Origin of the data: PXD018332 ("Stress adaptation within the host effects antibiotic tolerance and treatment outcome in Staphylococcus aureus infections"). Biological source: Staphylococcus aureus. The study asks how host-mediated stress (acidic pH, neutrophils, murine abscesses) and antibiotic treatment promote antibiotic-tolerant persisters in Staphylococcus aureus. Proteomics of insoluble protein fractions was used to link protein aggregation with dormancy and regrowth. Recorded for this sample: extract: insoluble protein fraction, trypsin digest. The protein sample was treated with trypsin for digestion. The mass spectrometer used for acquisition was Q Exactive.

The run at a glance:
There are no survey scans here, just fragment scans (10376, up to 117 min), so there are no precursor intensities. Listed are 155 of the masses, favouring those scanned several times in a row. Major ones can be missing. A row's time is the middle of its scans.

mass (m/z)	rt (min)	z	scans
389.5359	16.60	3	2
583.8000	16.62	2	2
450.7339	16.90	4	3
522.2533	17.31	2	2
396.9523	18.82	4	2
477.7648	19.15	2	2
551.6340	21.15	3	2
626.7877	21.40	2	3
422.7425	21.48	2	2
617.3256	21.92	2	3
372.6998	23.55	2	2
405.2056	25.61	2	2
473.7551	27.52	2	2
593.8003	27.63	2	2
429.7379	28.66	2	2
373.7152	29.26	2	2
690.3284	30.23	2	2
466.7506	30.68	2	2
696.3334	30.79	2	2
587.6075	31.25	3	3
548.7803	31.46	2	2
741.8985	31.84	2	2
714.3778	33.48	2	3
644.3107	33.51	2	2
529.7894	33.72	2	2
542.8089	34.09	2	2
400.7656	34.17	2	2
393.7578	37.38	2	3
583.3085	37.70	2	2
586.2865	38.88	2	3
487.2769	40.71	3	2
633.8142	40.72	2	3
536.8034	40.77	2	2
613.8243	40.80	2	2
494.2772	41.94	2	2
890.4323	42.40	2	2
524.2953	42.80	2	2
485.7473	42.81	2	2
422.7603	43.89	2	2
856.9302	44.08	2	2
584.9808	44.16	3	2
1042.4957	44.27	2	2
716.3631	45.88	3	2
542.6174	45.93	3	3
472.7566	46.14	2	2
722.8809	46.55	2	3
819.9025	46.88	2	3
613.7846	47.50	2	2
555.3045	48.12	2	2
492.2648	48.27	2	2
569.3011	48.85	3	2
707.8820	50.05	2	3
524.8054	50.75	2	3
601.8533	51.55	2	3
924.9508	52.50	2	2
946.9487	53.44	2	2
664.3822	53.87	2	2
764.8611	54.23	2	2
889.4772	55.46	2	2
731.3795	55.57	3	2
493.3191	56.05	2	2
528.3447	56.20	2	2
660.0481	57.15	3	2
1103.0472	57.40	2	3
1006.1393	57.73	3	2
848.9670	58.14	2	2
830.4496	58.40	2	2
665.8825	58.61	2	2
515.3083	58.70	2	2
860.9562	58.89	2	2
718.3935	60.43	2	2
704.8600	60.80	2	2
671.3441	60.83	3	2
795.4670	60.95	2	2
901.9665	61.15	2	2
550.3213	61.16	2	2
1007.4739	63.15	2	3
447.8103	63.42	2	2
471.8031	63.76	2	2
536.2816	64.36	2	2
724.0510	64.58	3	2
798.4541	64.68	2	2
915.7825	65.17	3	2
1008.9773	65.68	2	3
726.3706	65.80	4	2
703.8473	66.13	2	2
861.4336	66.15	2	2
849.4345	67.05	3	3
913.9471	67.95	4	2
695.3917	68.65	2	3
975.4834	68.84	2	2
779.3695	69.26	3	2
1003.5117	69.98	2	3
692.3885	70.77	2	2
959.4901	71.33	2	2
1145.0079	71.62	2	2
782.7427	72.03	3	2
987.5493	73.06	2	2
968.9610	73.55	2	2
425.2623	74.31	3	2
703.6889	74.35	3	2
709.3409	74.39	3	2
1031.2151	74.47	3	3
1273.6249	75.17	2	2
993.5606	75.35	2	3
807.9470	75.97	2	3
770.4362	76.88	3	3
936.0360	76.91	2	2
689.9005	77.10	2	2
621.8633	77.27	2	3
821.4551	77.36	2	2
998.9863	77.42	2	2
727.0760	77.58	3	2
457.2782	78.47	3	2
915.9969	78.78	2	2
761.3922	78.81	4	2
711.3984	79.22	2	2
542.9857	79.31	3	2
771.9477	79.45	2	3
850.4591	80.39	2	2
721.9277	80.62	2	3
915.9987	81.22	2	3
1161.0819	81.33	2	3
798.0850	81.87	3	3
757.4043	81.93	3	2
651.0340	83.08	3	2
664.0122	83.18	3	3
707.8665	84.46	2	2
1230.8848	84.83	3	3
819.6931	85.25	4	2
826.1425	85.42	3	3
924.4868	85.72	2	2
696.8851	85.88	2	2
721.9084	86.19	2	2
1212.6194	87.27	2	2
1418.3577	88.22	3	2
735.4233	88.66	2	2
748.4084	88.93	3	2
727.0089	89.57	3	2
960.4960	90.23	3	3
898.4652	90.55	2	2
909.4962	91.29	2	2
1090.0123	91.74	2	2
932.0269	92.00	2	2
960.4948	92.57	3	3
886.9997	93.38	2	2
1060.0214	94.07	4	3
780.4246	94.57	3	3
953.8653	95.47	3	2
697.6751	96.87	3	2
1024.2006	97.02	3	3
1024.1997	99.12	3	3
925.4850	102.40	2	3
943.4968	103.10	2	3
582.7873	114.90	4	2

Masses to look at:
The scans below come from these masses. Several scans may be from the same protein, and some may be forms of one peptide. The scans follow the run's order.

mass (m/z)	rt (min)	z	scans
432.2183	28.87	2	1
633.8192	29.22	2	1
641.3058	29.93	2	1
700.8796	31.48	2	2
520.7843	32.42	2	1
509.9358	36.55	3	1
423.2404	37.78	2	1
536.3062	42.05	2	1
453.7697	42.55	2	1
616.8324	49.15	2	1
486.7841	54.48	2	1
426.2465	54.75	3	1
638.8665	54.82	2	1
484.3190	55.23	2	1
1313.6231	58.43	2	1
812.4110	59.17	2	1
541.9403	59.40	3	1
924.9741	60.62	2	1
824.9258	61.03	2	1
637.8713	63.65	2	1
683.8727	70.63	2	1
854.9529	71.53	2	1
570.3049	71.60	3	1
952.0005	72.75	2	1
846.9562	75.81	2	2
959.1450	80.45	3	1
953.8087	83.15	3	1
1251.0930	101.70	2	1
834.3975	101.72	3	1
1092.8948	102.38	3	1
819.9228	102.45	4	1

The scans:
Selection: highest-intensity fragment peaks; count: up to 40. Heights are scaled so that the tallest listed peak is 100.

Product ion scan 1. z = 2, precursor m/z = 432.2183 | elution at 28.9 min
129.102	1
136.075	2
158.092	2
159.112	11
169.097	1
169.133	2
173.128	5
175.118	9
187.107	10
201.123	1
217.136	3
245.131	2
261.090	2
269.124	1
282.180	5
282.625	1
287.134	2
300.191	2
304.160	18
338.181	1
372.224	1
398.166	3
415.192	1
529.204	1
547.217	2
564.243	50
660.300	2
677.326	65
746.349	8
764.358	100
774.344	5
Proposed peptide: VSLMEER - 99%
Fragment assignments: 175.118 [y1 +R]; 304.160 [y2 +E]; 564.243 [y4 +ME]; 282.625 [y4²⁺]; 677.326 [y5 +L]; 764.358 [y6 +S]; 187.107 [b2 +VS]; 300.191 [b3 +L]; 158.092 [y1-NH3]; 287.134 [y2-NH3]; 415.192 [y3-H2O]; 547.217 [y4-NH3]; 660.300 [y5-NH3]; 746.349 [y6-H2O]; 169.097 [b2-H2O]; 282.180 [b3-H2O]; 159.112 [a2]; 173.128 [internal SL-CO]; 201.123 [internal SL]; 217.136 [internal LM-CO]; 245.131 [internal LM]; 261.090 [internal ME]

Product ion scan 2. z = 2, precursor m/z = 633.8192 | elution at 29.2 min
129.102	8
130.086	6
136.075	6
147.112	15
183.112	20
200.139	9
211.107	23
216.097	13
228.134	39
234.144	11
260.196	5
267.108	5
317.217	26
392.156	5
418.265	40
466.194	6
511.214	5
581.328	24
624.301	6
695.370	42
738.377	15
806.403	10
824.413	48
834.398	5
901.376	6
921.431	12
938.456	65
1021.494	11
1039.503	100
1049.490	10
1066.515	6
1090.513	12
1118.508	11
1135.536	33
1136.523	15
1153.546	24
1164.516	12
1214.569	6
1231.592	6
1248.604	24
Proposed peptide: LNTNENYTGLK - 99%
Fragment assignments: 147.112 [y1 +K]; 260.196 [y2 +L]; 317.217 [y3 +G]; 418.265 [y4 +T]; 581.328 [y5 +Y]; 695.370 [y6 +N]; 824.413 [y7 +E]; 938.456 [y8 +N]; 1039.503 [y9 +T]; 1153.546 [y10 +N]; 228.134 [b2 +LN]; 129.102 [y1-H2O]; 130.086 [y1-NH3]; 806.403 [y7-H2O]; 921.431 [y8-NH3]; 1021.494 [y9-H2O]; 1135.536 [y10-H2O]; 1136.523 [y10-NH3]; 211.107 [b2-NH3]; 200.139 [a2]; 216.097 [internal NT]; 136.075 [Y immonium]

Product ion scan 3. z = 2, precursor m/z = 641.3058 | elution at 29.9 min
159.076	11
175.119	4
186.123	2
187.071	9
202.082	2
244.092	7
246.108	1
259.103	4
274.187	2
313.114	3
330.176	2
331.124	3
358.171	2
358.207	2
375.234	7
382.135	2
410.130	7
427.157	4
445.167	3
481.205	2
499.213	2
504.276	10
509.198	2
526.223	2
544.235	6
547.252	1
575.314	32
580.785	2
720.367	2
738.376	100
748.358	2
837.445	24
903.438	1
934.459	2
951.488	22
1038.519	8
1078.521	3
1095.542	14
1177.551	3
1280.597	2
Proposed peptide: DAGSNVYAETVR - 99%
Fragment assignments: 175.119 [y1 +R]; 274.187 [y2 +V]; 375.234 [y3 +T]; 504.276 [y4 +E]; 575.314 [y5 +A]; 738.376 [y6 +Y]; 837.445 [y7 +V]; 951.488 [y8 +N]; 1038.519 [y9 +S]; 1095.542 [y10 +G]; 187.071 [b2 +DA]; 244.092 [b3 +G]; 331.124 [b4 +S]; 445.167 [b5 +N]; 544.235 [b6 +V]; 358.207 [y3-NH3]; 720.367 [y6-H2O]; 934.459 [y8-NH3]; 1078.521 [y10-NH3]; 313.114 [b4-H2O]; 427.157 [b5-H2O]; 526.223 [b6-H2O]; 159.076 [a2]; 202.082 [internal SN]; 259.103 [internal GSN]; 358.171 [internal GSNV]

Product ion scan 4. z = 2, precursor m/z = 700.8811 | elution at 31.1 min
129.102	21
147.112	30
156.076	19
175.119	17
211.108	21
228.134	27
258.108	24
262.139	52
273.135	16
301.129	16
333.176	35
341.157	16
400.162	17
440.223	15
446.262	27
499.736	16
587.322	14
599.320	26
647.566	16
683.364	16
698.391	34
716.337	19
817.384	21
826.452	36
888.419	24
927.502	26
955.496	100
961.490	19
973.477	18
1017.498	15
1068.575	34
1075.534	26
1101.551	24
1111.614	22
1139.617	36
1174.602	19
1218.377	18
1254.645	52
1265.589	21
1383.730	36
Proposed peptide: RAGINSVQELADK - 99%
Fragment assignments: 147.112 [y1 +K]; 262.139 [y2 +D]; 333.176 [y3 +A]; 446.262 [y4 +L]; 599.320 [b6]; 698.391 [b7 +V]; 826.452 [b8 +Q]; 955.496 [b9 +E]; 1068.575 [b10 +L]; 1139.617 [b11 +A]; 1254.645 [b12 +D]; 129.102 [y1-H2O]; 927.502 [a9]; 1111.614 [a11]; 228.134 [internal IN]; 258.108 [internal QE]

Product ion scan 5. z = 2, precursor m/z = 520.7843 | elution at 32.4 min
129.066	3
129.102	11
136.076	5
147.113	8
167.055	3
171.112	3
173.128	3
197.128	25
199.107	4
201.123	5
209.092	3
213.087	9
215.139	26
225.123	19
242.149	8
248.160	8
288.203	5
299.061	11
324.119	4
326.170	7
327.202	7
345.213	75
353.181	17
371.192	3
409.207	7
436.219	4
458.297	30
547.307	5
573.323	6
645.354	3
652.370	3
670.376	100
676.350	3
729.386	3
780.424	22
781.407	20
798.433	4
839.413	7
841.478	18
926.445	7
Proposed peptide: ELQPDIPTK - 99%
Fragment assignments: 147.113 [y1 +K]; 248.160 [y2 +T]; 345.213 [y3 +P]; 458.297 [y4 +I]; 573.323 [y5 +D]; 670.376 [y6 +P]; 798.433 [y7 +Q]; 371.192 [b3 +ELQ]; 129.102 [y1-H2O]; 327.202 [y3-H2O]; 652.370 [y6-H2O]; 780.424 [y7-H2O]; 781.407 [y7-NH3]; 225.123 [b2-H2O]; 353.181 [b3-H2O]; 215.139 [a2]; 171.112 [internal PT-CO]; 199.107 [internal PT]; 213.087 [internal PD]; 242.149 [internal LQ]; 326.170 [internal PDI]

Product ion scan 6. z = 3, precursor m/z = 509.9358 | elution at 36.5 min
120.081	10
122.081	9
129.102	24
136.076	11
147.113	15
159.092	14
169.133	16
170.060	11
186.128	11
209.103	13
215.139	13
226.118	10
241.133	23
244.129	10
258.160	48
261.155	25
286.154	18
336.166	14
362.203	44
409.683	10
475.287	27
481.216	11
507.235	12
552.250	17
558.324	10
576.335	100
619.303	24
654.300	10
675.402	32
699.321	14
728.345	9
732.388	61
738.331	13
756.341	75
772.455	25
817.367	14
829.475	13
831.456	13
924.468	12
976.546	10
Proposed peptide: TNQHAFGPVTLTNK - 99%
Fragment assignments: 147.113 [y1 +K]; 261.155 [y2 +N]; 362.203 [y3 +T]; 475.287 [y4 +L]; 576.335 [y5 +T]; 675.402 [y6 +V]; 772.455 [y7 +P]; 829.475 [y8 +G]; 976.546 [y9 +F]; 481.216 [b4]; 552.250 [b5 +A]; 699.321 [b6 +F]; 756.341 [b7 +G]; 129.102 [y1-H2O]; 244.129 [y2-NH3]; 558.324 [y5-H2O]; 738.331 [b7-H2O]; 728.345 [a7]; 209.103 [internal HA]; 215.139 [internal TL]; 120.081 [F immonium]

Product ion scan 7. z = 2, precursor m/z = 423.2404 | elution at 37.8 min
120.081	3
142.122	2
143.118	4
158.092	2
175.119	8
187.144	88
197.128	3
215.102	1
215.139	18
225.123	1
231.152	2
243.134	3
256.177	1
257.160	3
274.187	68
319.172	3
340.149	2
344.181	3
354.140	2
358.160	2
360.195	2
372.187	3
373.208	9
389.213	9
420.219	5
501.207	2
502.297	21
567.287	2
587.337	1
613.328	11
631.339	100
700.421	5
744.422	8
Proposed peptide: TLEIDVR - 99%
Fragment assignments: 175.119 [y1 +R]; 274.187 [y2 +V]; 389.213 [y3 +D]; 502.297 [y4 +I]; 631.339 [y5 +E]; 744.422 [y6 +L]; 215.139 [b2 +TL]; 344.181 [b3 +E]; 158.092 [y1-NH3]; 256.177 [y2-H2O]; 257.160 [y2-NH3]; 372.187 [y3-NH3]; 613.328 [y5-H2O]; 197.128 [b2-H2O]; 187.144 [a2]; 215.102 [internal DV]; 225.123 [internal LE-H2O]; 243.134 [internal LE]; 340.149 [internal EID-H2O]; 358.160 [internal EID]
Looks chimeric with: DTHFVTFTGSR (3+), giving 319.172 [y3]; 354.140 [b3]; 420.219 [y4]; 501.207 [b4]; 567.287 [y5]

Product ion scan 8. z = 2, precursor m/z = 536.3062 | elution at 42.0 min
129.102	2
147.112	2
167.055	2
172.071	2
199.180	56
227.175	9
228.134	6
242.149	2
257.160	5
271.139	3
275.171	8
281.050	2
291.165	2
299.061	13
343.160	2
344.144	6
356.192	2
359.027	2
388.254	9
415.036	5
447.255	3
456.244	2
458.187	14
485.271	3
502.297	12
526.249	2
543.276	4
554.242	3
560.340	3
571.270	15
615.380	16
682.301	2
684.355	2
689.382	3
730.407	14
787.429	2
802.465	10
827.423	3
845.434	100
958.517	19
Proposed peptide: LIDDINLQK - 99%
Fragment assignments: 147.112 [y1 +K]; 275.171 [y2 +Q]; 388.254 [y3 +L]; 502.297 [y4 +N]; 615.380 [y5 +I]; 730.407 [y6 +D]; 845.434 [y7 +D]; 958.517 [y8 +I]; 227.175 [b2 +LI]; 684.355 [b6]; 129.102 [y1-H2O]; 257.160 [y2-H2O]; 485.271 [y4-NH3]; 827.423 [y7-H2O]; 199.180 [a2]; 228.134 [internal IN]; 242.149 [internal LQ]; 343.160 [internal DIN]; 344.144 [internal IDD]; 356.192 [internal NLQ]; 456.244 [internal DINL]; 458.187 [internal DDIN]

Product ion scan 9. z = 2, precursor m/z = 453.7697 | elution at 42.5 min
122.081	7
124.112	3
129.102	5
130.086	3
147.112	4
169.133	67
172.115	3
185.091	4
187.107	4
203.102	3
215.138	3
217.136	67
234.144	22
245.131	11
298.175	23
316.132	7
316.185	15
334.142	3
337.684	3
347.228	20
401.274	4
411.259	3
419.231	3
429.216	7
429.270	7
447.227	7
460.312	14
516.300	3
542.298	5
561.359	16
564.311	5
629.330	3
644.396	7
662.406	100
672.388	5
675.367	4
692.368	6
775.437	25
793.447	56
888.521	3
Proposed peptide: IMTTLLSK - 99%
Fragment assignments: 147.112 [y1 +K]; 234.144 [y2 +S]; 347.228 [y3 +L]; 460.312 [y4 +L]; 561.359 [y5 +T]; 662.406 [y6 +T]; 793.447 [y7 +M]; 245.131 [b2 +IM]; 447.227 [b4 +TT]; 129.102 [y1-H2O]; 130.086 [y1-NH3]; 644.396 [y6-H2O]; 775.437 [y7-H2O]; 429.216 [b4-H2O]; 542.298 [b5-H2O]; 217.136 [a2]; 419.231 [a4]; 185.091 [internal TT-H2O]; 203.102 [internal TT]; 215.138 [internal TL]; 298.175 [internal TTL-H2O]; 316.132 [internal MTT-H2O]; 316.185 [internal TTL]; 334.142 [internal MTT]; 429.270 [internal TTLL]

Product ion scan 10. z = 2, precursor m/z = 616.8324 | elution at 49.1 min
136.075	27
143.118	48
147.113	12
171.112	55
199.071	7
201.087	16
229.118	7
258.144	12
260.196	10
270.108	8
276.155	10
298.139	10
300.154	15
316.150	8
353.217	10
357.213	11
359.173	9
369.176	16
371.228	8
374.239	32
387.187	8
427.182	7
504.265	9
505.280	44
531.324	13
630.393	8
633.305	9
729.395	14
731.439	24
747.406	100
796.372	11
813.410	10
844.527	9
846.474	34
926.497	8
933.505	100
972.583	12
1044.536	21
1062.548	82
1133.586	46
Proposed peptide: VAESVELMNLK - 99%
Fragment assignments: 147.113 [y1 +K]; 260.196 [y2 +L]; 374.239 [y3 +N]; 505.280 [y4 +M]; 747.406 [y6 +EL]; 846.474 [y7 +V]; 933.505 [y8 +S]; 1062.548 [y9 +E]; 1133.586 [y10 +A]; 171.112 [b2 +VA]; 300.154 [b3 +E]; 387.187 [b4 +S]; 357.213 [y3-NH3]; 729.395 [y6-H2O]; 1044.536 [y9-H2O]; 369.176 [b4-H2O]; 143.118 [a2]; 201.087 [internal AE]; 229.118 [internal VE]; 298.139 [internal ESV-H2O]; 316.150 [internal ESV]; 359.173 [internal LMN]

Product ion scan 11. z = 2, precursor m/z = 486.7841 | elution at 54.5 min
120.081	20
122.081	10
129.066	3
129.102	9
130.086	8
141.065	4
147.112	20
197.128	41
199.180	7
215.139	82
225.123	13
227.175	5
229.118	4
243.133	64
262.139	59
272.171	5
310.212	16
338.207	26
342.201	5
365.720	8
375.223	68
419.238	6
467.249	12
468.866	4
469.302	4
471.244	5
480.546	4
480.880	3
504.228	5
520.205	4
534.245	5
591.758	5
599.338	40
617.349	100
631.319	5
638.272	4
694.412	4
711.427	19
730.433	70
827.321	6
Proposed peptide: ELIEILDK - 99%
Fragment assignments: 147.112 [y1 +K]; 262.139 [y2 +D]; 375.223 [y3 +L]; 617.349 [y5 +EI]; 730.433 [y6 +I]; 365.720 [y6²⁺]; 243.133 [b2 +EL]; 711.427 [b6]; 129.102 [y1-H2O]; 130.086 [y1-NH3]; 599.338 [y5-H2O]; 225.123 [b2-H2O]; 338.207 [b3-H2O]; 467.249 [b4-H2O]; 215.139 [a2]; 199.180 [internal LI-CO]; 227.175 [internal LI]; 229.118 [internal LD]; 342.201 [internal ILD]; 469.302 [internal LIEI]; 471.244 [internal EILD]

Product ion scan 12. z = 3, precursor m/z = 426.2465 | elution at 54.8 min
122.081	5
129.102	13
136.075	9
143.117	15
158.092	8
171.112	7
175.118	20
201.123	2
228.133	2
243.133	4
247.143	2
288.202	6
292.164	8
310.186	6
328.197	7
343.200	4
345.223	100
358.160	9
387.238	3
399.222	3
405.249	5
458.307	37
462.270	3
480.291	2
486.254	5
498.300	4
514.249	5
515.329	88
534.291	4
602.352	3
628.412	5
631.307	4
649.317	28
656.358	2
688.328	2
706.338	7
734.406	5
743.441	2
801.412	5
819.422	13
Proposed peptide: YKLEDLGLGLR - 98%
Fragment assignments: 175.118 [y1 +R]; 288.202 [y2 +L]; 345.223 [y3 +G]; 458.307 [y4 +L]; 515.329 [y5 +G]; 628.412 [y6 +L]; 743.441 [y7 +D]; 292.164 [b2 +YK]; 405.249 [b3 +L]; 534.291 [b4 +E]; 649.317 [b5 +D]; 819.422 [b7 +LG]; 158.092 [y1-NH3]; 328.197 [y3-NH3]; 498.300 [y5-NH3]; 387.238 [b3-H2O]; 631.307 [b5-H2O]; 801.412 [b7-H2O]; 143.117 [internal LG-CO]; 171.112 [internal LG]; 228.133 [internal GLG]; 243.133 [internal LE]; 358.160 [internal LED]; 399.222 [internal DLGL]; 486.254 [internal KLED]; 136.075 [Y immonium]

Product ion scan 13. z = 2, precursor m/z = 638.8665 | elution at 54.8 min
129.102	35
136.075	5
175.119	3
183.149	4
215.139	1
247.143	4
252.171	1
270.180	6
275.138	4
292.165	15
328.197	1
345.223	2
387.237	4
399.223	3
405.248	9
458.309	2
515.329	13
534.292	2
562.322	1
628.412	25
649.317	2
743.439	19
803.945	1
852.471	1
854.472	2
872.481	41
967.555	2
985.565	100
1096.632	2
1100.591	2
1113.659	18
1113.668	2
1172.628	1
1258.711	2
The same neutral mass as scan 12, in a different charge state and at about the same time. The peaks in common include scan 12's b4, b5, y1, y3, y4, y5, y6 and y7.
Proposed peptide: YKLEDLGLGLR - 99%
Fragment assignments: 175.119 [y1 +R]; 345.223 [y3 +GL]; 458.309 [y4 +L]; 515.329 [y5 +G]; 628.412 [y6 +L]; 743.439 [y7 +D]; 872.481 [y8 +E]; 985.565 [y9 +L]; 1113.659 [y10 +K]; 292.165 [b2 +YK]; 405.248 [b3 +L]; 534.292 [b4 +E]; 649.317 [b5 +D]; 328.197 [y3-NH3]; 854.472 [y8-H2O]; 967.555 [y9-H2O]; 1096.632 [y10-NH3]; 275.138 [b2-NH3]; 387.237 [b3-H2O]; 399.223 [internal DLGL]; 136.075 [Y immonium]

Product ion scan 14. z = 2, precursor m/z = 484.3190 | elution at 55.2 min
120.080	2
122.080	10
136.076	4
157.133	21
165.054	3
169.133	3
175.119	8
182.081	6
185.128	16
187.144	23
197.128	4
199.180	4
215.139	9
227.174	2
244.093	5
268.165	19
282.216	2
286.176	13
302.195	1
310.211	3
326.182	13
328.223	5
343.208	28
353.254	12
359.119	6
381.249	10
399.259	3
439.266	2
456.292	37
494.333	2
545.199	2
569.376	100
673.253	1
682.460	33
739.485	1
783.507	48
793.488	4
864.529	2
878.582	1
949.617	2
Proposed peptide: ALTIIIPAR - 99%
Fragment assignments: 175.119 [y1 +R]; 343.208 [y3 +PA]; 456.292 [y4 +I]; 569.376 [y5 +I]; 682.460 [y6 +I]; 783.507 [y7 +T]; 185.128 [b2 +AL]; 286.176 [b3 +T]; 399.259 [b4 +I]; 326.182 [y3-NH3]; 439.266 [y4-NH3]; 878.582 [y8-H2O]; 268.165 [b3-H2O]; 381.249 [b4-H2O]; 494.333 [b5-H2O]; 157.133 [a2]; 187.144 [internal LT-CO]; 197.128 [internal LT-H2O]; 199.180 [internal II-CO]; 215.139 [internal LT]; 227.174 [internal II]; 310.211 [internal LTI-H2O]; 328.223 [internal LTI]

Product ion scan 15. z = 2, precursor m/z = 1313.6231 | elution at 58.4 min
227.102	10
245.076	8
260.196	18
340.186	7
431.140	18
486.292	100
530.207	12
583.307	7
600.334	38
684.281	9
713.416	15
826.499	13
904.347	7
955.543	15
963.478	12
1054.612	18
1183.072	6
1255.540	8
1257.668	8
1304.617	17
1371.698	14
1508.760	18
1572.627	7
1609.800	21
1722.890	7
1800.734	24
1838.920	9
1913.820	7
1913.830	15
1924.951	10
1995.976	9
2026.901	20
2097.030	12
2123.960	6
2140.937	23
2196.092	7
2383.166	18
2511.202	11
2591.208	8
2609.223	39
Proposed peptide: DEGEVTASDITHDSDVEILNPELK - 99%
Fragment assignments: 260.196 [y2 +LK]; 486.292 [y4 +PE]; 600.334 [y5 +N]; 713.416 [y6 +L]; 826.499 [y7 +I]; 955.543 [y8 +E]; 1054.612 [y9 +V]; 1371.698 [y12 +DSD]; 1508.760 [y13 +H]; 1609.800 [y14 +T]; 1722.890 [y15 +I]; 1924.951 [y17 +SD]; 1995.976 [y18 +A]; 2097.030 [y19 +T]; 2196.092 [y20 +V]; 2511.202 [y23 +EGE]; 245.076 [b2 +DE]; 431.140 [b4 +GE]; 530.207 [b5 +V]; 904.347 [b9]; 1255.540 [b12 +ITH]; 1572.627 [b15 +DSD]; 1800.734 [b17 +VE]; 1913.820 [b18 +I]; 2026.901 [b19 +L]; 2140.937 [b20 +N]; 583.307 [y5-NH3]; 1183.072 [y22-NH3²⁺]; 684.281 [b7-H2O]; 1304.617 [precursor-H2O²⁺]; 227.102 [internal PE]; 340.186 [internal PEL]

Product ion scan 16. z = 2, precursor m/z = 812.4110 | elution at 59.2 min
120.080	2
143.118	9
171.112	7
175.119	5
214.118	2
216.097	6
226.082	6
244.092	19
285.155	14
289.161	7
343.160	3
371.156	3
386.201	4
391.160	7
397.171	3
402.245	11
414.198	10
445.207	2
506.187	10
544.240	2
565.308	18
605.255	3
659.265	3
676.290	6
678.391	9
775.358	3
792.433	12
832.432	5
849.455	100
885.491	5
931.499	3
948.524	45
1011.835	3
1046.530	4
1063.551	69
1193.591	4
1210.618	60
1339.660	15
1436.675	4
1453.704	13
Proposed peptide: AVNEFDVGNLYLNR - 99%
Fragment assignments: 175.119 [y1 +R]; 289.161 [y2 +N]; 402.245 [y3 +L]; 565.308 [y4 +Y]; 678.391 [y5 +L]; 792.433 [y6 +N]; 849.455 [y7 +G]; 948.524 [y8 +V]; 1063.551 [y9 +D]; 1210.618 [y10 +F]; 1339.660 [y11 +E]; 1453.704 [y12 +N]; 171.112 [b2 +AV]; 285.155 [b3 +N]; 414.198 [b4 +E]; 676.290 [b6 +FD]; 775.358 [b7 +V]; 832.432 [y7-NH3]; 931.499 [y8-NH3]; 1046.530 [y9-NH3]; 1193.591 [y10-NH3]; 1436.675 [y12-NH3]; 397.171 [b4-NH3]; 544.240 [b5-NH3]; 659.265 [b6-NH3]; 143.118 [a2]; 386.201 [a4]; 214.118 [internal VN]; 216.097 [internal NE-CO]; 226.082 [internal NE-H2O]; 244.092 [internal NE]; 343.160 [internal VNE]; 391.160 [internal NEF]; 506.187 [internal NEFD]; 120.080 [F immonium]

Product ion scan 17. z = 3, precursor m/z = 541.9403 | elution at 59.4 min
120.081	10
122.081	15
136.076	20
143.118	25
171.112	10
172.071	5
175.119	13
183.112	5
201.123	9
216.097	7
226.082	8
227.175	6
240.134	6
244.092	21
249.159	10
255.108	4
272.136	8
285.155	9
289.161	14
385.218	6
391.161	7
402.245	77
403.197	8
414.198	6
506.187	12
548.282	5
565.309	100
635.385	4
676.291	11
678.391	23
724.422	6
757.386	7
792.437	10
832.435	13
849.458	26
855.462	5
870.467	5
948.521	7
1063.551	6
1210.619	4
Same neutral mass as scan 16, at another charge and at about the same time. The peaks in common include that scan's y3, y4, y5, y6, y7, y8, y9 and y10.
Proposed peptide: AVNEFDVGNLYLNR - 99%
Fragment assignments: 175.119 [y1 +R]; 289.161 [y2 +N]; 402.245 [y3 +L]; 565.309 [y4 +Y]; 678.391 [y5 +L]; 792.437 [y6 +N]; 849.458 [y7 +G]; 948.521 [y8 +V]; 1063.551 [y9 +D]; 1210.619 [y10 +F]; 171.112 [b2 +AV]; 285.155 [b3 +N]; 414.198 [b4 +E]; 676.291 [b6 +FD]; 272.136 [y2-NH3]; 385.218 [y3-NH3]; 548.282 [y4-NH3]; 832.435 [y7-NH3]; 143.118 [a2]; 172.071 [internal GN]; 216.097 [internal NE-CO]; 226.082 [internal NE-H2O]; 244.092 [internal NE]; 391.161 [internal NEF]; 506.187 [internal NEFD]; 120.081 [F immonium]; 136.076 [Y immonium]

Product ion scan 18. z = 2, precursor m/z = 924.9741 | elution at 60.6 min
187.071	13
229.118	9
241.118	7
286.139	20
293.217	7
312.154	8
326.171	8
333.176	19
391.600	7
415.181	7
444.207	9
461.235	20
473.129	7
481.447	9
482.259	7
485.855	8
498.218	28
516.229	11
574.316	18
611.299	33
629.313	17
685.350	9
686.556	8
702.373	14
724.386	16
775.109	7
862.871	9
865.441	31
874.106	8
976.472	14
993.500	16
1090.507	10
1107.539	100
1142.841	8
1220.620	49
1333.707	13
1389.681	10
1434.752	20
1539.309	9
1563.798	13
Proposed peptide: DAVETLINQYQLQGEK - 99%
Fragment assignments: 333.176 [y3 +GEK]; 461.235 [y4 +Q]; 574.316 [y5 +L]; 702.373 [y6 +Q]; 865.441 [y7 +Y]; 993.500 [y8 +Q]; 1107.539 [y9 +N]; 1220.620 [y10 +I]; 1333.707 [y11 +L]; 1434.752 [y12 +T]; 1563.798 [y13 +E]; 187.071 [b2 +DA]; 286.139 [b3 +V]; 415.181 [b4 +E]; 516.229 [b5 +T]; 629.313 [b6 +L]; 444.207 [y4-NH3]; 685.350 [y6-NH3]; 976.472 [y8-NH3]; 1090.507 [y9-NH3]; 498.218 [b5-H2O]; 611.299 [b6-H2O]; 724.386 [b7-H2O]; 229.118 [internal VE]

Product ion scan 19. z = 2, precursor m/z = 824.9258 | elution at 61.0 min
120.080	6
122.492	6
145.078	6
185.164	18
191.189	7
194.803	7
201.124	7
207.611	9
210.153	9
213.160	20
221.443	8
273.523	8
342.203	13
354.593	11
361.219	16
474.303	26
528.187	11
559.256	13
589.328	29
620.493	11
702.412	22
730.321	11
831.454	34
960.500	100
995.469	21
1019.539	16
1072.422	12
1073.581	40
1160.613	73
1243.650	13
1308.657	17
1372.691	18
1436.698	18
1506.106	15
Proposed peptide: VLEM(ox)SIEELDLSVR - 99%
Fragment assignments: 361.219 [y3 +SVR]; 474.303 [y4 +L]; 589.328 [y5 +D]; 702.412 [y6 +L]; 831.454 [y7 +E]; 960.500 [y8 +E]; 1073.581 [y9 +I]; 1160.613 [y10 +S]; 1436.698 [y12 +EM(ox)]; 213.160 [b2 +VL]; 342.203 [b3 +E]; 1243.650 [y11-CH4SO]; 1372.691 [y12-CH4SO]; 185.164 [a2]; 201.124 [internal SI]

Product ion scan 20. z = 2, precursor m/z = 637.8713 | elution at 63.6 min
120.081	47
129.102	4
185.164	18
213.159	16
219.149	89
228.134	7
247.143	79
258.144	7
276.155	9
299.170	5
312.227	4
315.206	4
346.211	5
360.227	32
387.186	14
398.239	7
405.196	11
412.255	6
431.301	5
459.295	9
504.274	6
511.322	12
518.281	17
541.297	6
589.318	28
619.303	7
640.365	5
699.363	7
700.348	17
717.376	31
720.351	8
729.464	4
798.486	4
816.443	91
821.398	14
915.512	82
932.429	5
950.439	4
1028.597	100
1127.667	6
Proposed peptide: FVIVVQALEEK - 99%
Fragment assignments: 276.155 [y2 +EK]; 405.196 [y3 +E]; 518.281 [y4 +L]; 589.318 [y5 +A]; 717.376 [y6 +Q]; 816.443 [y7 +V]; 915.512 [y8 +V]; 1028.597 [y9 +I]; 1127.667 [y10 +V]; 247.143 [b2 +FV]; 360.227 [b3 +I]; 459.295 [b4 +V]; 129.102 [y1-H2O]; 258.144 [y2-H2O]; 387.186 [y3-H2O]; 699.363 [y6-H2O]; 700.348 [y6-NH3]; 219.149 [a2]; 431.301 [a4]; 185.164 [internal VI-CO]; 213.159 [internal VI]; 228.134 [internal VQ]; 299.170 [internal VQA]; 312.227 [internal VIV]; 398.239 [internal VVQA]; 412.255 [internal VQAL]; 120.081 [F immonium]

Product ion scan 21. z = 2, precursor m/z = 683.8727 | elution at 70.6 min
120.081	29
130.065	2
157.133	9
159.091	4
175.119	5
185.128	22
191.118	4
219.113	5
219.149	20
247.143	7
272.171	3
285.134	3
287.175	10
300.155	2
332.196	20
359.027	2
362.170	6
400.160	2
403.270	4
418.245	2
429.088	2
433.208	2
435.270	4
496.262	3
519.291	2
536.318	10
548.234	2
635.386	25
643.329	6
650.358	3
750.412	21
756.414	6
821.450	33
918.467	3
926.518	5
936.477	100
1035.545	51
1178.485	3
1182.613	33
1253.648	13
Proposed peptide: IAFVDADVTFLR - 99%
Fragment assignments: 175.119 [y1 +R]; 435.270 [y3 +FL]; 536.318 [y4 +T]; 635.386 [y5 +V]; 750.412 [y6 +D]; 821.450 [y7 +A]; 936.477 [y8 +D]; 1035.545 [y9 +V]; 1182.613 [y10 +F]; 1253.648 [y11 +A]; 185.128 [b2 +IA]; 332.196 [b3 +F]; 418.245 [y3-NH3]; 519.291 [y4-NH3]; 918.467 [y8-H2O]; 157.133 [a2]; 191.118 [internal AF-CO]; 219.113 [internal AF]; 219.149 [internal FV-CO]; 247.143 [internal FV]; 362.170 [internal FVD]; 433.208 [internal AFVD]; 120.081 [F immonium]

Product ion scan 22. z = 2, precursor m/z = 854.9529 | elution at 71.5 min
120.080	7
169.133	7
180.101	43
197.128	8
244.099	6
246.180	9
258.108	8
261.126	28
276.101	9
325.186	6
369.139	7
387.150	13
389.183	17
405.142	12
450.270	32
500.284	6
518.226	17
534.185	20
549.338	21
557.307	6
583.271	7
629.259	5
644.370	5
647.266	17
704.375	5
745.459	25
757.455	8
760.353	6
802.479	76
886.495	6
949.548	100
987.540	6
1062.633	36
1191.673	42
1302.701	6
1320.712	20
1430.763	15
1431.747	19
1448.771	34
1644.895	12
Proposed peptide: IM(ox)QEEIFGPVVGFVK - 99%
Fragment assignments: 246.180 [y2 +VK]; 450.270 [y4 +GF]; 549.338 [y5 +V]; 745.459 [y7 +PV]; 802.479 [y8 +G]; 949.548 [y9 +F]; 1062.633 [y10 +I]; 1191.673 [y11 +E]; 1320.712 [y12 +E]; 1448.771 [y13 +Q]; 261.126 [b2 +IM(ox)]; 389.183 [b3 +Q]; 518.226 [b4 +E]; 647.266 [b5 +E]; 760.353 [b6 +I]; 1302.701 [y12-H2O]; 1430.763 [y13-H2O]; 1431.747 [y13-NH3]; 197.128 [b2-CH4SO]; 325.186 [b3-CH4SO]; 583.271 [b5-CH4SO]; 629.259 [b5-H2O]; 258.108 [internal QE]; 276.101 [internal M(ox)Q]; 369.139 [internal QEE-H2O]; 387.150 [internal QEE]; 405.142 [internal M(ox)QE]; 500.284 [internal PVVGF]; 534.185 [internal M(ox)QEE]; 120.080 [F immonium]

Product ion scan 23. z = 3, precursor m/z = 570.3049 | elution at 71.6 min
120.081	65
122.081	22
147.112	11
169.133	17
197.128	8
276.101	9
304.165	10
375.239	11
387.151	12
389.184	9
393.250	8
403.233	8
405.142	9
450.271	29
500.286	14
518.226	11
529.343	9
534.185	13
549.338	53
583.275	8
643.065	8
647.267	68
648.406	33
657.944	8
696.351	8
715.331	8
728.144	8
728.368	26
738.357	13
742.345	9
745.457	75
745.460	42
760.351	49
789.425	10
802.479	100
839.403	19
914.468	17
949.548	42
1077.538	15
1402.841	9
The same neutral mass as scan 22, in a different charge state and at about the same time. The peaks in common include scan 22's b4, b5, b6, y4, y5, y7, y8 and y9.
Proposed peptide: IM(ox)QEEIFGPVVGFVK - 99%
Fragment assignments: 147.112 [y1 +K]; 393.250 [y3 +FV]; 197.128 [y3²⁺]; 450.271 [y4 +G]; 549.338 [y5 +V]; 648.406 [y6 +V]; 745.460 [y7 +P]; 802.479 [y8 +G]; 949.548 [y9 +F]; 389.184 [b3 +IM(ox)Q]; 518.226 [b4 +E]; 647.267 [b5 +E]; 760.351 [b6 +I]; 375.239 [y3-H2O]; 583.275 [b5-CH4SO]; 696.351 [b6-CH4SO]; 742.345 [b6-H2O]; 276.101 [internal M(ox)Q]; 304.165 [internal VGF]; 387.151 [internal QEE]; 403.233 [internal VVGF]; 405.142 [internal M(ox)QE]; 500.286 [internal PVVGF]; 534.185 [internal M(ox)QEE]; 120.081 [F immonium]

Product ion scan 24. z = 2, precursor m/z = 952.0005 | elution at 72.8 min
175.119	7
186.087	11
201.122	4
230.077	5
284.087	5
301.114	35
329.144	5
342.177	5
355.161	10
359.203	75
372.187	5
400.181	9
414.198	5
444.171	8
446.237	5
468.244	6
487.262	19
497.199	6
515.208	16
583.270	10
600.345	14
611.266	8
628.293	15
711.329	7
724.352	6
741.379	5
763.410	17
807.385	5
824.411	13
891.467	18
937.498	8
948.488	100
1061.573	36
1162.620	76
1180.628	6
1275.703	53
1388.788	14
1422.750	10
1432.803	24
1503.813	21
Proposed peptide: ANDVDILTIGQYLQPSR - 99%
Fragment assignments: 175.119 [y1 +R]; 359.203 [y3 +PS]; 487.262 [y4 +Q]; 600.345 [y5 +L]; 763.410 [y6 +Y]; 891.467 [y7 +Q]; 948.488 [y8 +G]; 1061.573 [y9 +I]; 1162.620 [y10 +T]; 1275.703 [y11 +L]; 1388.788 [y12 +I]; 1503.813 [y13 +D]; 186.087 [b2 +AN]; 301.114 [b3 +D]; 400.181 [b4 +V]; 515.208 [b5 +D]; 628.293 [b6 +I]; 741.379 [b7 +L]; 342.177 [y3-NH3]; 284.087 [b3-NH3]; 497.199 [b5-H2O]; 611.266 [b6-NH3]; 724.352 [b7-NH3]; 824.411 [b8-H2O]; 937.498 [b9-H2O]; 372.187 [a4]; 230.077 [internal ND]; 329.144 [internal NDV]; 444.171 [internal NDVD]

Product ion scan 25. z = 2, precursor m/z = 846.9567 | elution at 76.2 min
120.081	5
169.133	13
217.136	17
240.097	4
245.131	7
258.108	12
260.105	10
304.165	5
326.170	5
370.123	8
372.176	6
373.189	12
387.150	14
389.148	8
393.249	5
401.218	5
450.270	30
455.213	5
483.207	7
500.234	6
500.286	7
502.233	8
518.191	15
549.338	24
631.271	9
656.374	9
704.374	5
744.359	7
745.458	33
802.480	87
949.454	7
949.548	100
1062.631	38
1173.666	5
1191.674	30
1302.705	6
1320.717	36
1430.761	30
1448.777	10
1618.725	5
Against scan 22, the neutral mass is about 15.99 Da lighter. Shared peaks include scan 22's y5, y7, y8, y9, y10, y11, y12 and y13. Moved by the same mass: scan 22's b2 to 245.131, b3 to 373.189, b4 to 502.233, b5 to 631.271, b6 to 744.359.
Proposed peptide: IMQEEIFGPVVGFVK - 99%
Fragment assignments: 393.249 [y3 +FVK]; 450.270 [y4 +G]; 549.338 [y5 +V]; 745.458 [y7 +PV]; 802.480 [y8 +G]; 949.548 [y9 +F]; 1062.631 [y10 +I]; 1191.674 [y11 +E]; 1320.717 [y12 +E]; 1448.777 [y13 +Q]; 245.131 [b2 +IM]; 373.189 [b3 +Q]; 502.233 [b4 +E]; 631.271 [b5 +E]; 744.359 [b6 +I]; 1173.666 [y11-H2O]; 1302.705 [y12-H2O]; 1430.761 [y13-H2O]; 217.136 [a2]; 240.097 [internal QE-H2O]; 258.108 [internal QE]; 260.105 [internal MQ]; 304.165 [internal VGF]; 372.176 [internal EEI]; 387.150 [internal QEE]; 389.148 [internal MQE]; 401.218 [internal FGPV]; 500.234 [internal QEEI]; 500.286 [internal PVVGF]; 518.191 [internal MQEE]; 120.081 [F immonium]

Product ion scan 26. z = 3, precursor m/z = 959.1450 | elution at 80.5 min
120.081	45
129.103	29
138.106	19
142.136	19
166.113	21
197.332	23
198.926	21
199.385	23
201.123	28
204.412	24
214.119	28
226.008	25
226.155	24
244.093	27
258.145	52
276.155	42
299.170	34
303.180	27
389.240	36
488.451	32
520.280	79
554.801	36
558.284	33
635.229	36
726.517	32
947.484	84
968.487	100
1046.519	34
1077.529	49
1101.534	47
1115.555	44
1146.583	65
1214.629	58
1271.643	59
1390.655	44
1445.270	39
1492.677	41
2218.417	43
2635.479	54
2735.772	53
Proposed peptide: IM(ox)TEHLNIFVGLTDEAQNAEIMIEK - 90%
Fragment assignments: 276.155 [y2 +EK]; 389.240 [y3 +I]; 520.280 [y4 +M]; 947.484 [y8]; 1146.583 [y10 +AQ]; 1390.655 [y12 +DE]; 968.487 [b8]; 1115.555 [b9 +F]; 558.284 [b9²⁺]; 1214.629 [b10 +V]; 1271.643 [b11 +G]; 129.103 [y1-H2O]; 258.145 [y2-H2O]; 120.081 [F immonium]

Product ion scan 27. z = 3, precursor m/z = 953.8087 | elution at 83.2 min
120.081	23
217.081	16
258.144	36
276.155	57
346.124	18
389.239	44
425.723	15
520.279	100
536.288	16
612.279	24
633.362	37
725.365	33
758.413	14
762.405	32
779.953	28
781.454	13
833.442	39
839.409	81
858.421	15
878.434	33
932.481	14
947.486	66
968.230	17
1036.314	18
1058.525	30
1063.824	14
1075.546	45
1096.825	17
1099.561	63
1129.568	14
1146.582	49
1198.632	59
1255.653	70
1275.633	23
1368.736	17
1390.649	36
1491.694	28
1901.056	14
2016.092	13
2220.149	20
Compared with scan 26, the neutral mass is about 16.01 Da lighter. The peaks in common include scan 26's y2, y3, y4, y8, y10 and y12. Shifted by that mass: that scan's b9 to 1099.561, b10 to 1198.632, b11 to 1255.653.
Proposed peptide: IMTEHLNIFVGLTDEAQNAEIMIEK - 90%
Fragment assignments: 276.155 [y2 +EK]; 389.239 [y3 +I]; 520.279 [y4 +M]; 633.362 [y5 +I]; 762.405 [y6 +E]; 833.442 [y7 +A]; 947.486 [y8 +N]; 1075.546 [y9 +Q]; 1146.582 [y10 +A]; 1275.633 [y11 +E]; 1390.649 [y12 +D]; 1491.694 [y13 +T]; 612.279 [b5]; 725.365 [b6 +L]; 839.409 [b7 +N]; 1099.561 [b9 +IF]; 1198.632 [b10 +V]; 1255.653 [b11 +G]; 1368.736 [b12 +L]; 258.144 [y2-H2O]; 1058.525 [y9-NH3]; 217.081 [internal TD]; 346.124 [internal TDE]; 120.081 [F immonium]

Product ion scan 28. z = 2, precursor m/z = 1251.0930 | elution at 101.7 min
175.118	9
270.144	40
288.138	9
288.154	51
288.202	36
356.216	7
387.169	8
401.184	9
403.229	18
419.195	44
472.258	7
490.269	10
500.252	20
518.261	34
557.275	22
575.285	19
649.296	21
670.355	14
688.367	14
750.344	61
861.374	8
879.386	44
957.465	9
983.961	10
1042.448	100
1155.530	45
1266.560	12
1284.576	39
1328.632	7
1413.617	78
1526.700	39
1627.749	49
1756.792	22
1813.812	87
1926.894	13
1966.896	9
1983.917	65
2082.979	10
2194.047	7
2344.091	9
Proposed peptide: SSIMVGLGETIEEIYETMDDLR - 99%
Fragment assignments: 175.118 [y1 +R]; 288.202 [y2 +L]; 403.229 [y3 +D]; 649.296 [y5 +MD]; 750.344 [y6 +T]; 879.386 [y7 +E]; 1042.448 [y8 +Y]; 1155.530 [y9 +I]; 1284.576 [y10 +E]; 1413.617 [y11 +E]; 1526.700 [y12 +I]; 1627.749 [y13 +T]; 1756.792 [y14 +E]; 1813.812 [y15 +G]; 1926.894 [y16 +L]; 2082.979 [y18 +VG]; 288.154 [b3 +SSI]; 419.195 [b4 +M]; 518.261 [b5 +V]; 575.285 [b6 +G]; 688.367 [b7 +L]; 1983.917 [b18]; 861.374 [y7-H2O]; 1266.560 [y10-H2O]; 1966.896 [y17-NH3]; 270.144 [b3-H2O]; 401.184 [b4-H2O]; 500.252 [b5-H2O]; 557.275 [b6-H2O]; 670.355 [b7-H2O]; 957.465 [b10-H2O]; 1328.632 [b13-H2O]; 490.269 [a5]; 288.138 [internal MVG]

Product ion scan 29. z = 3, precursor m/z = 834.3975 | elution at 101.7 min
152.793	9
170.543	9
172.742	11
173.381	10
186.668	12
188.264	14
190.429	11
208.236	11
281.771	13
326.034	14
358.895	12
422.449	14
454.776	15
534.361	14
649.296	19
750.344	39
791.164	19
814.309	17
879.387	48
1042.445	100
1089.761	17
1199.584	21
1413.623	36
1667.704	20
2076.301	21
The same neutral mass as scan 28, in a different charge state and at about the same time. The peaks in common include that scan's y5, y6, y7, y8 and y11.
Proposed peptide: SSIMVGLGETIEEIYETMDDLR - 60% / anything else - 40%
Fragment assignments: 649.296 [y5]; 750.344 [y6 +T]; 879.387 [y7 +E]; 1042.445 [y8 +Y]; 1413.623 [y11 +EEI]

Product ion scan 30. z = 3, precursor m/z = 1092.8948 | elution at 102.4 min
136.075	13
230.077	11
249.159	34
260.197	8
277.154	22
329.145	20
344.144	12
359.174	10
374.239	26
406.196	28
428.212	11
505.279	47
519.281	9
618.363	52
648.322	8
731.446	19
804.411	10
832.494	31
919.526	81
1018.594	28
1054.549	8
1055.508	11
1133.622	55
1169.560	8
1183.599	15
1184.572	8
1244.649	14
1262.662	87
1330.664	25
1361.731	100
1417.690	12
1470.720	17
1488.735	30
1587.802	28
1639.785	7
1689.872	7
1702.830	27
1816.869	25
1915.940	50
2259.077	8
Proposed peptide: YIEIEGVLHEFSAVDNVVEDVSTIIMNIK - 99%
Fragment assignments: 260.197 [y2 +IK]; 374.239 [y3 +N]; 505.279 [y4 +M]; 618.363 [y5 +I]; 731.446 [y6 +I]; 832.494 [y7 +T]; 919.526 [y8 +S]; 1018.594 [y9 +V]; 1133.622 [y10 +D]; 1262.662 [y11 +E]; 1361.731 [y12 +V]; 1689.872 [y15 +DNV]; 277.154 [b2 +YI]; 406.196 [b3 +E]; 519.281 [b4 +I]; 648.322 [b5 +E]; 804.411 [b7 +GV]; 1054.549 [b9 +LH]; 1183.599 [b10 +E]; 1330.664 [b11 +F]; 1417.690 [b12 +S]; 1488.735 [b13 +A]; 1587.802 [b14 +V]; 1702.830 [b15 +D]; 1816.869 [b16 +N]; 1915.940 [b17 +V]; 2259.077 [b20 +VED]; 1244.649 [y11-H2O]; 1470.720 [b13-H2O]; 249.159 [a2]; 230.077 [internal DN]; 329.145 [internal VDN]; 344.144 [internal VED]; 359.174 [internal IMN]; 428.212 [internal VDNV]; 136.075 [Y immonium]

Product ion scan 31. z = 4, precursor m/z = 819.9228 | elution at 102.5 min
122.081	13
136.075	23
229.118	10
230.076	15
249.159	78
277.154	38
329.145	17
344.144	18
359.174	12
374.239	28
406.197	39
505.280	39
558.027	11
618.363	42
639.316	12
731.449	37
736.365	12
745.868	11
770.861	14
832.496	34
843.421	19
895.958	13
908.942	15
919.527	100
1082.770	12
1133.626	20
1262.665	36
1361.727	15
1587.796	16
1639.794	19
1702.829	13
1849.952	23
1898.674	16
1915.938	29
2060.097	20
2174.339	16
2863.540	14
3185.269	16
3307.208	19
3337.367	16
The same neutral mass as scan 30, at another charge and at about the same time. Shared peaks include that scan's y4, y5, y6, y7, y8, y10, y11 and y12.
Proposed peptide: YIEIEGVLHEFSAVDNVVEDVSTIIMNIK - 99%
Fragment assignments: 374.239 [y3 +NIK]; 505.280 [y4 +M]; 618.363 [y5 +I]; 731.449 [y6 +I]; 832.496 [y7 +T]; 919.527 [y8 +S]; 1133.626 [y10 +DV]; 1262.665 [y11 +E]; 1361.727 [y12 +V]; 277.154 [b2 +YI]; 406.197 [b3 +E]; 1587.796 [b14]; 1702.829 [b15 +D]; 908.942 [b16²⁺ +N]; 1915.938 [b17 +V]; 249.159 [a2]; 229.118 [internal VE]; 230.076 [internal DN]; 329.145 [internal VDN]; 344.144 [internal VED]; 359.174 [internal IMN]; 136.075 [Y immonium]

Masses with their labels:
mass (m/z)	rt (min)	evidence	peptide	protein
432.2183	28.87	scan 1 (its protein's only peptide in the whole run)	VSLMEER	tcdA (rests on one peptide)
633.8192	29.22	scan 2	LNTNENYTGLK	lipA
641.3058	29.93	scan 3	DAGSNVYAETVR	lipA
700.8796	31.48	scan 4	RAGINSVQELADK	rpoA
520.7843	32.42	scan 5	ELQPDIPTK	lipA
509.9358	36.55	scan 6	TNQHAFGPVTLTNK	crtQ
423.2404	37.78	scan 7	TLEIDVR	rpoA
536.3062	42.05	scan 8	LIDDINLQK	TPR-repeat-containing protein, putative component of Menaquinone-cytochrome C reductase (A0AB74Q0Z9)
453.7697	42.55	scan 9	IMTTLLSK	TPR-repeat-containing protein, putative component of Menaquinone-cytochrome C reductase (A0AB74Q0Z9)
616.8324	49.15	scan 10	VAESVELMNLK	lipA
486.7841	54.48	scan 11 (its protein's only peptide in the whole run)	ELIEILDK	Biotin carboxyl carrier protein of acetyl-CoA carboxylase (A0AAJ4YUJ5) (rests on one peptide)
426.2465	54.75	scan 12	YKLEDLGLGLR	rpoA
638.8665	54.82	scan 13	YKLEDLGLGLR	rpoA
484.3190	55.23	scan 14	ALTIIIPAR	crtQ
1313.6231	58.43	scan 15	DEGEVTASDITHDSDVEILNPELK	rpoA
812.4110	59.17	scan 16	AVNEFDVGNLYLNR	rocA
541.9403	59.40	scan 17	AVNEFDVGNLYLNR	rocA
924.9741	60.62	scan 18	DAVETLINQYQLQGEK	crtQ
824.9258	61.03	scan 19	VLEM(ox)SIEELDLSVR	rpoA
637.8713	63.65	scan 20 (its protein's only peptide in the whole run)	FVIVVQALEEK	Uncharacterized protein (A0AAX2YZU1) (rests on one peptide)
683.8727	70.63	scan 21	IAFVDADVTFLR	crtQ
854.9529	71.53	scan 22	IM(ox)QEEIFGPVVGFVK	rocA
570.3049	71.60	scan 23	IM(ox)QEEIFGPVVGFVK	rocA
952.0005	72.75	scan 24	ANDVDILTIGQYLQPSR	lipA
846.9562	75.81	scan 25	IMQEEIFGPVVGFVK	rocA
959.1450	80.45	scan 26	IM(ox)TEHLNIFVGLTDEAQNAEIMIEK	rpoA
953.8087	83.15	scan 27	IMTEHLNIFVGLTDEAQNAEIMIEK	rpoA
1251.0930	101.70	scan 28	SSIMVGLGETIEEIYETMDDLR	lipA
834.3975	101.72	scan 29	SSIMVGLGETIEEIYETMDDLR (uncertain)	lipA, if the peptide is right
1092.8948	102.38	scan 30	YIEIEGVLHEFSAVDNVVEDVSTIIMNIK	rpoA
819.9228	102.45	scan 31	YIEIEGVLHEFSAVDNVVEDVSTIIMNIK	rpoA

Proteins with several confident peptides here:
- Scans 2, 3, 5, 10, 24 and 28: 6 peptides of Lipoyl synthase (lipA, P65285). These scans cover residues 19-29, 93-103, 117-128 and 196-243 of its 305 residues. Scan 29 may belong here too.
- Scans 4, 7, 12, 13, 15, 19, 26, 27, 30 and 31: 7 peptides of DNA-directed RNA polymerase subunit alpha (rpoA, P66705). These scans cover residues 55-83, 96-126, 216-240, 248-261, 268-280 and 301-311 of its 314 residues.
- Scans 6, 14, 18 and 21: 4 peptides of 4,4'-diaponeurosporenoate glycosyltransferase (crtQ, Q99R74). These scans cover residues 40-48, 122-133, 135-150 and 191-204 of its 375 residues.
- Scans 8 and 9: 2 peptides of TPR-repeat-containing protein, putative component of Menaquinone-cytochrome C reductase (NCTC8317_01366, A0AB74Q0Z9). These scans cover residues 7-15 and 222-229 of its 414 residues.
- Scans 16, 17, 22, 23 and 25: 2 peptides of 1-pyrroline-5-carboxylate dehydrogenase (rocA, P63939). These scans cover residues 411-425 and 458-471 of its 514 residues.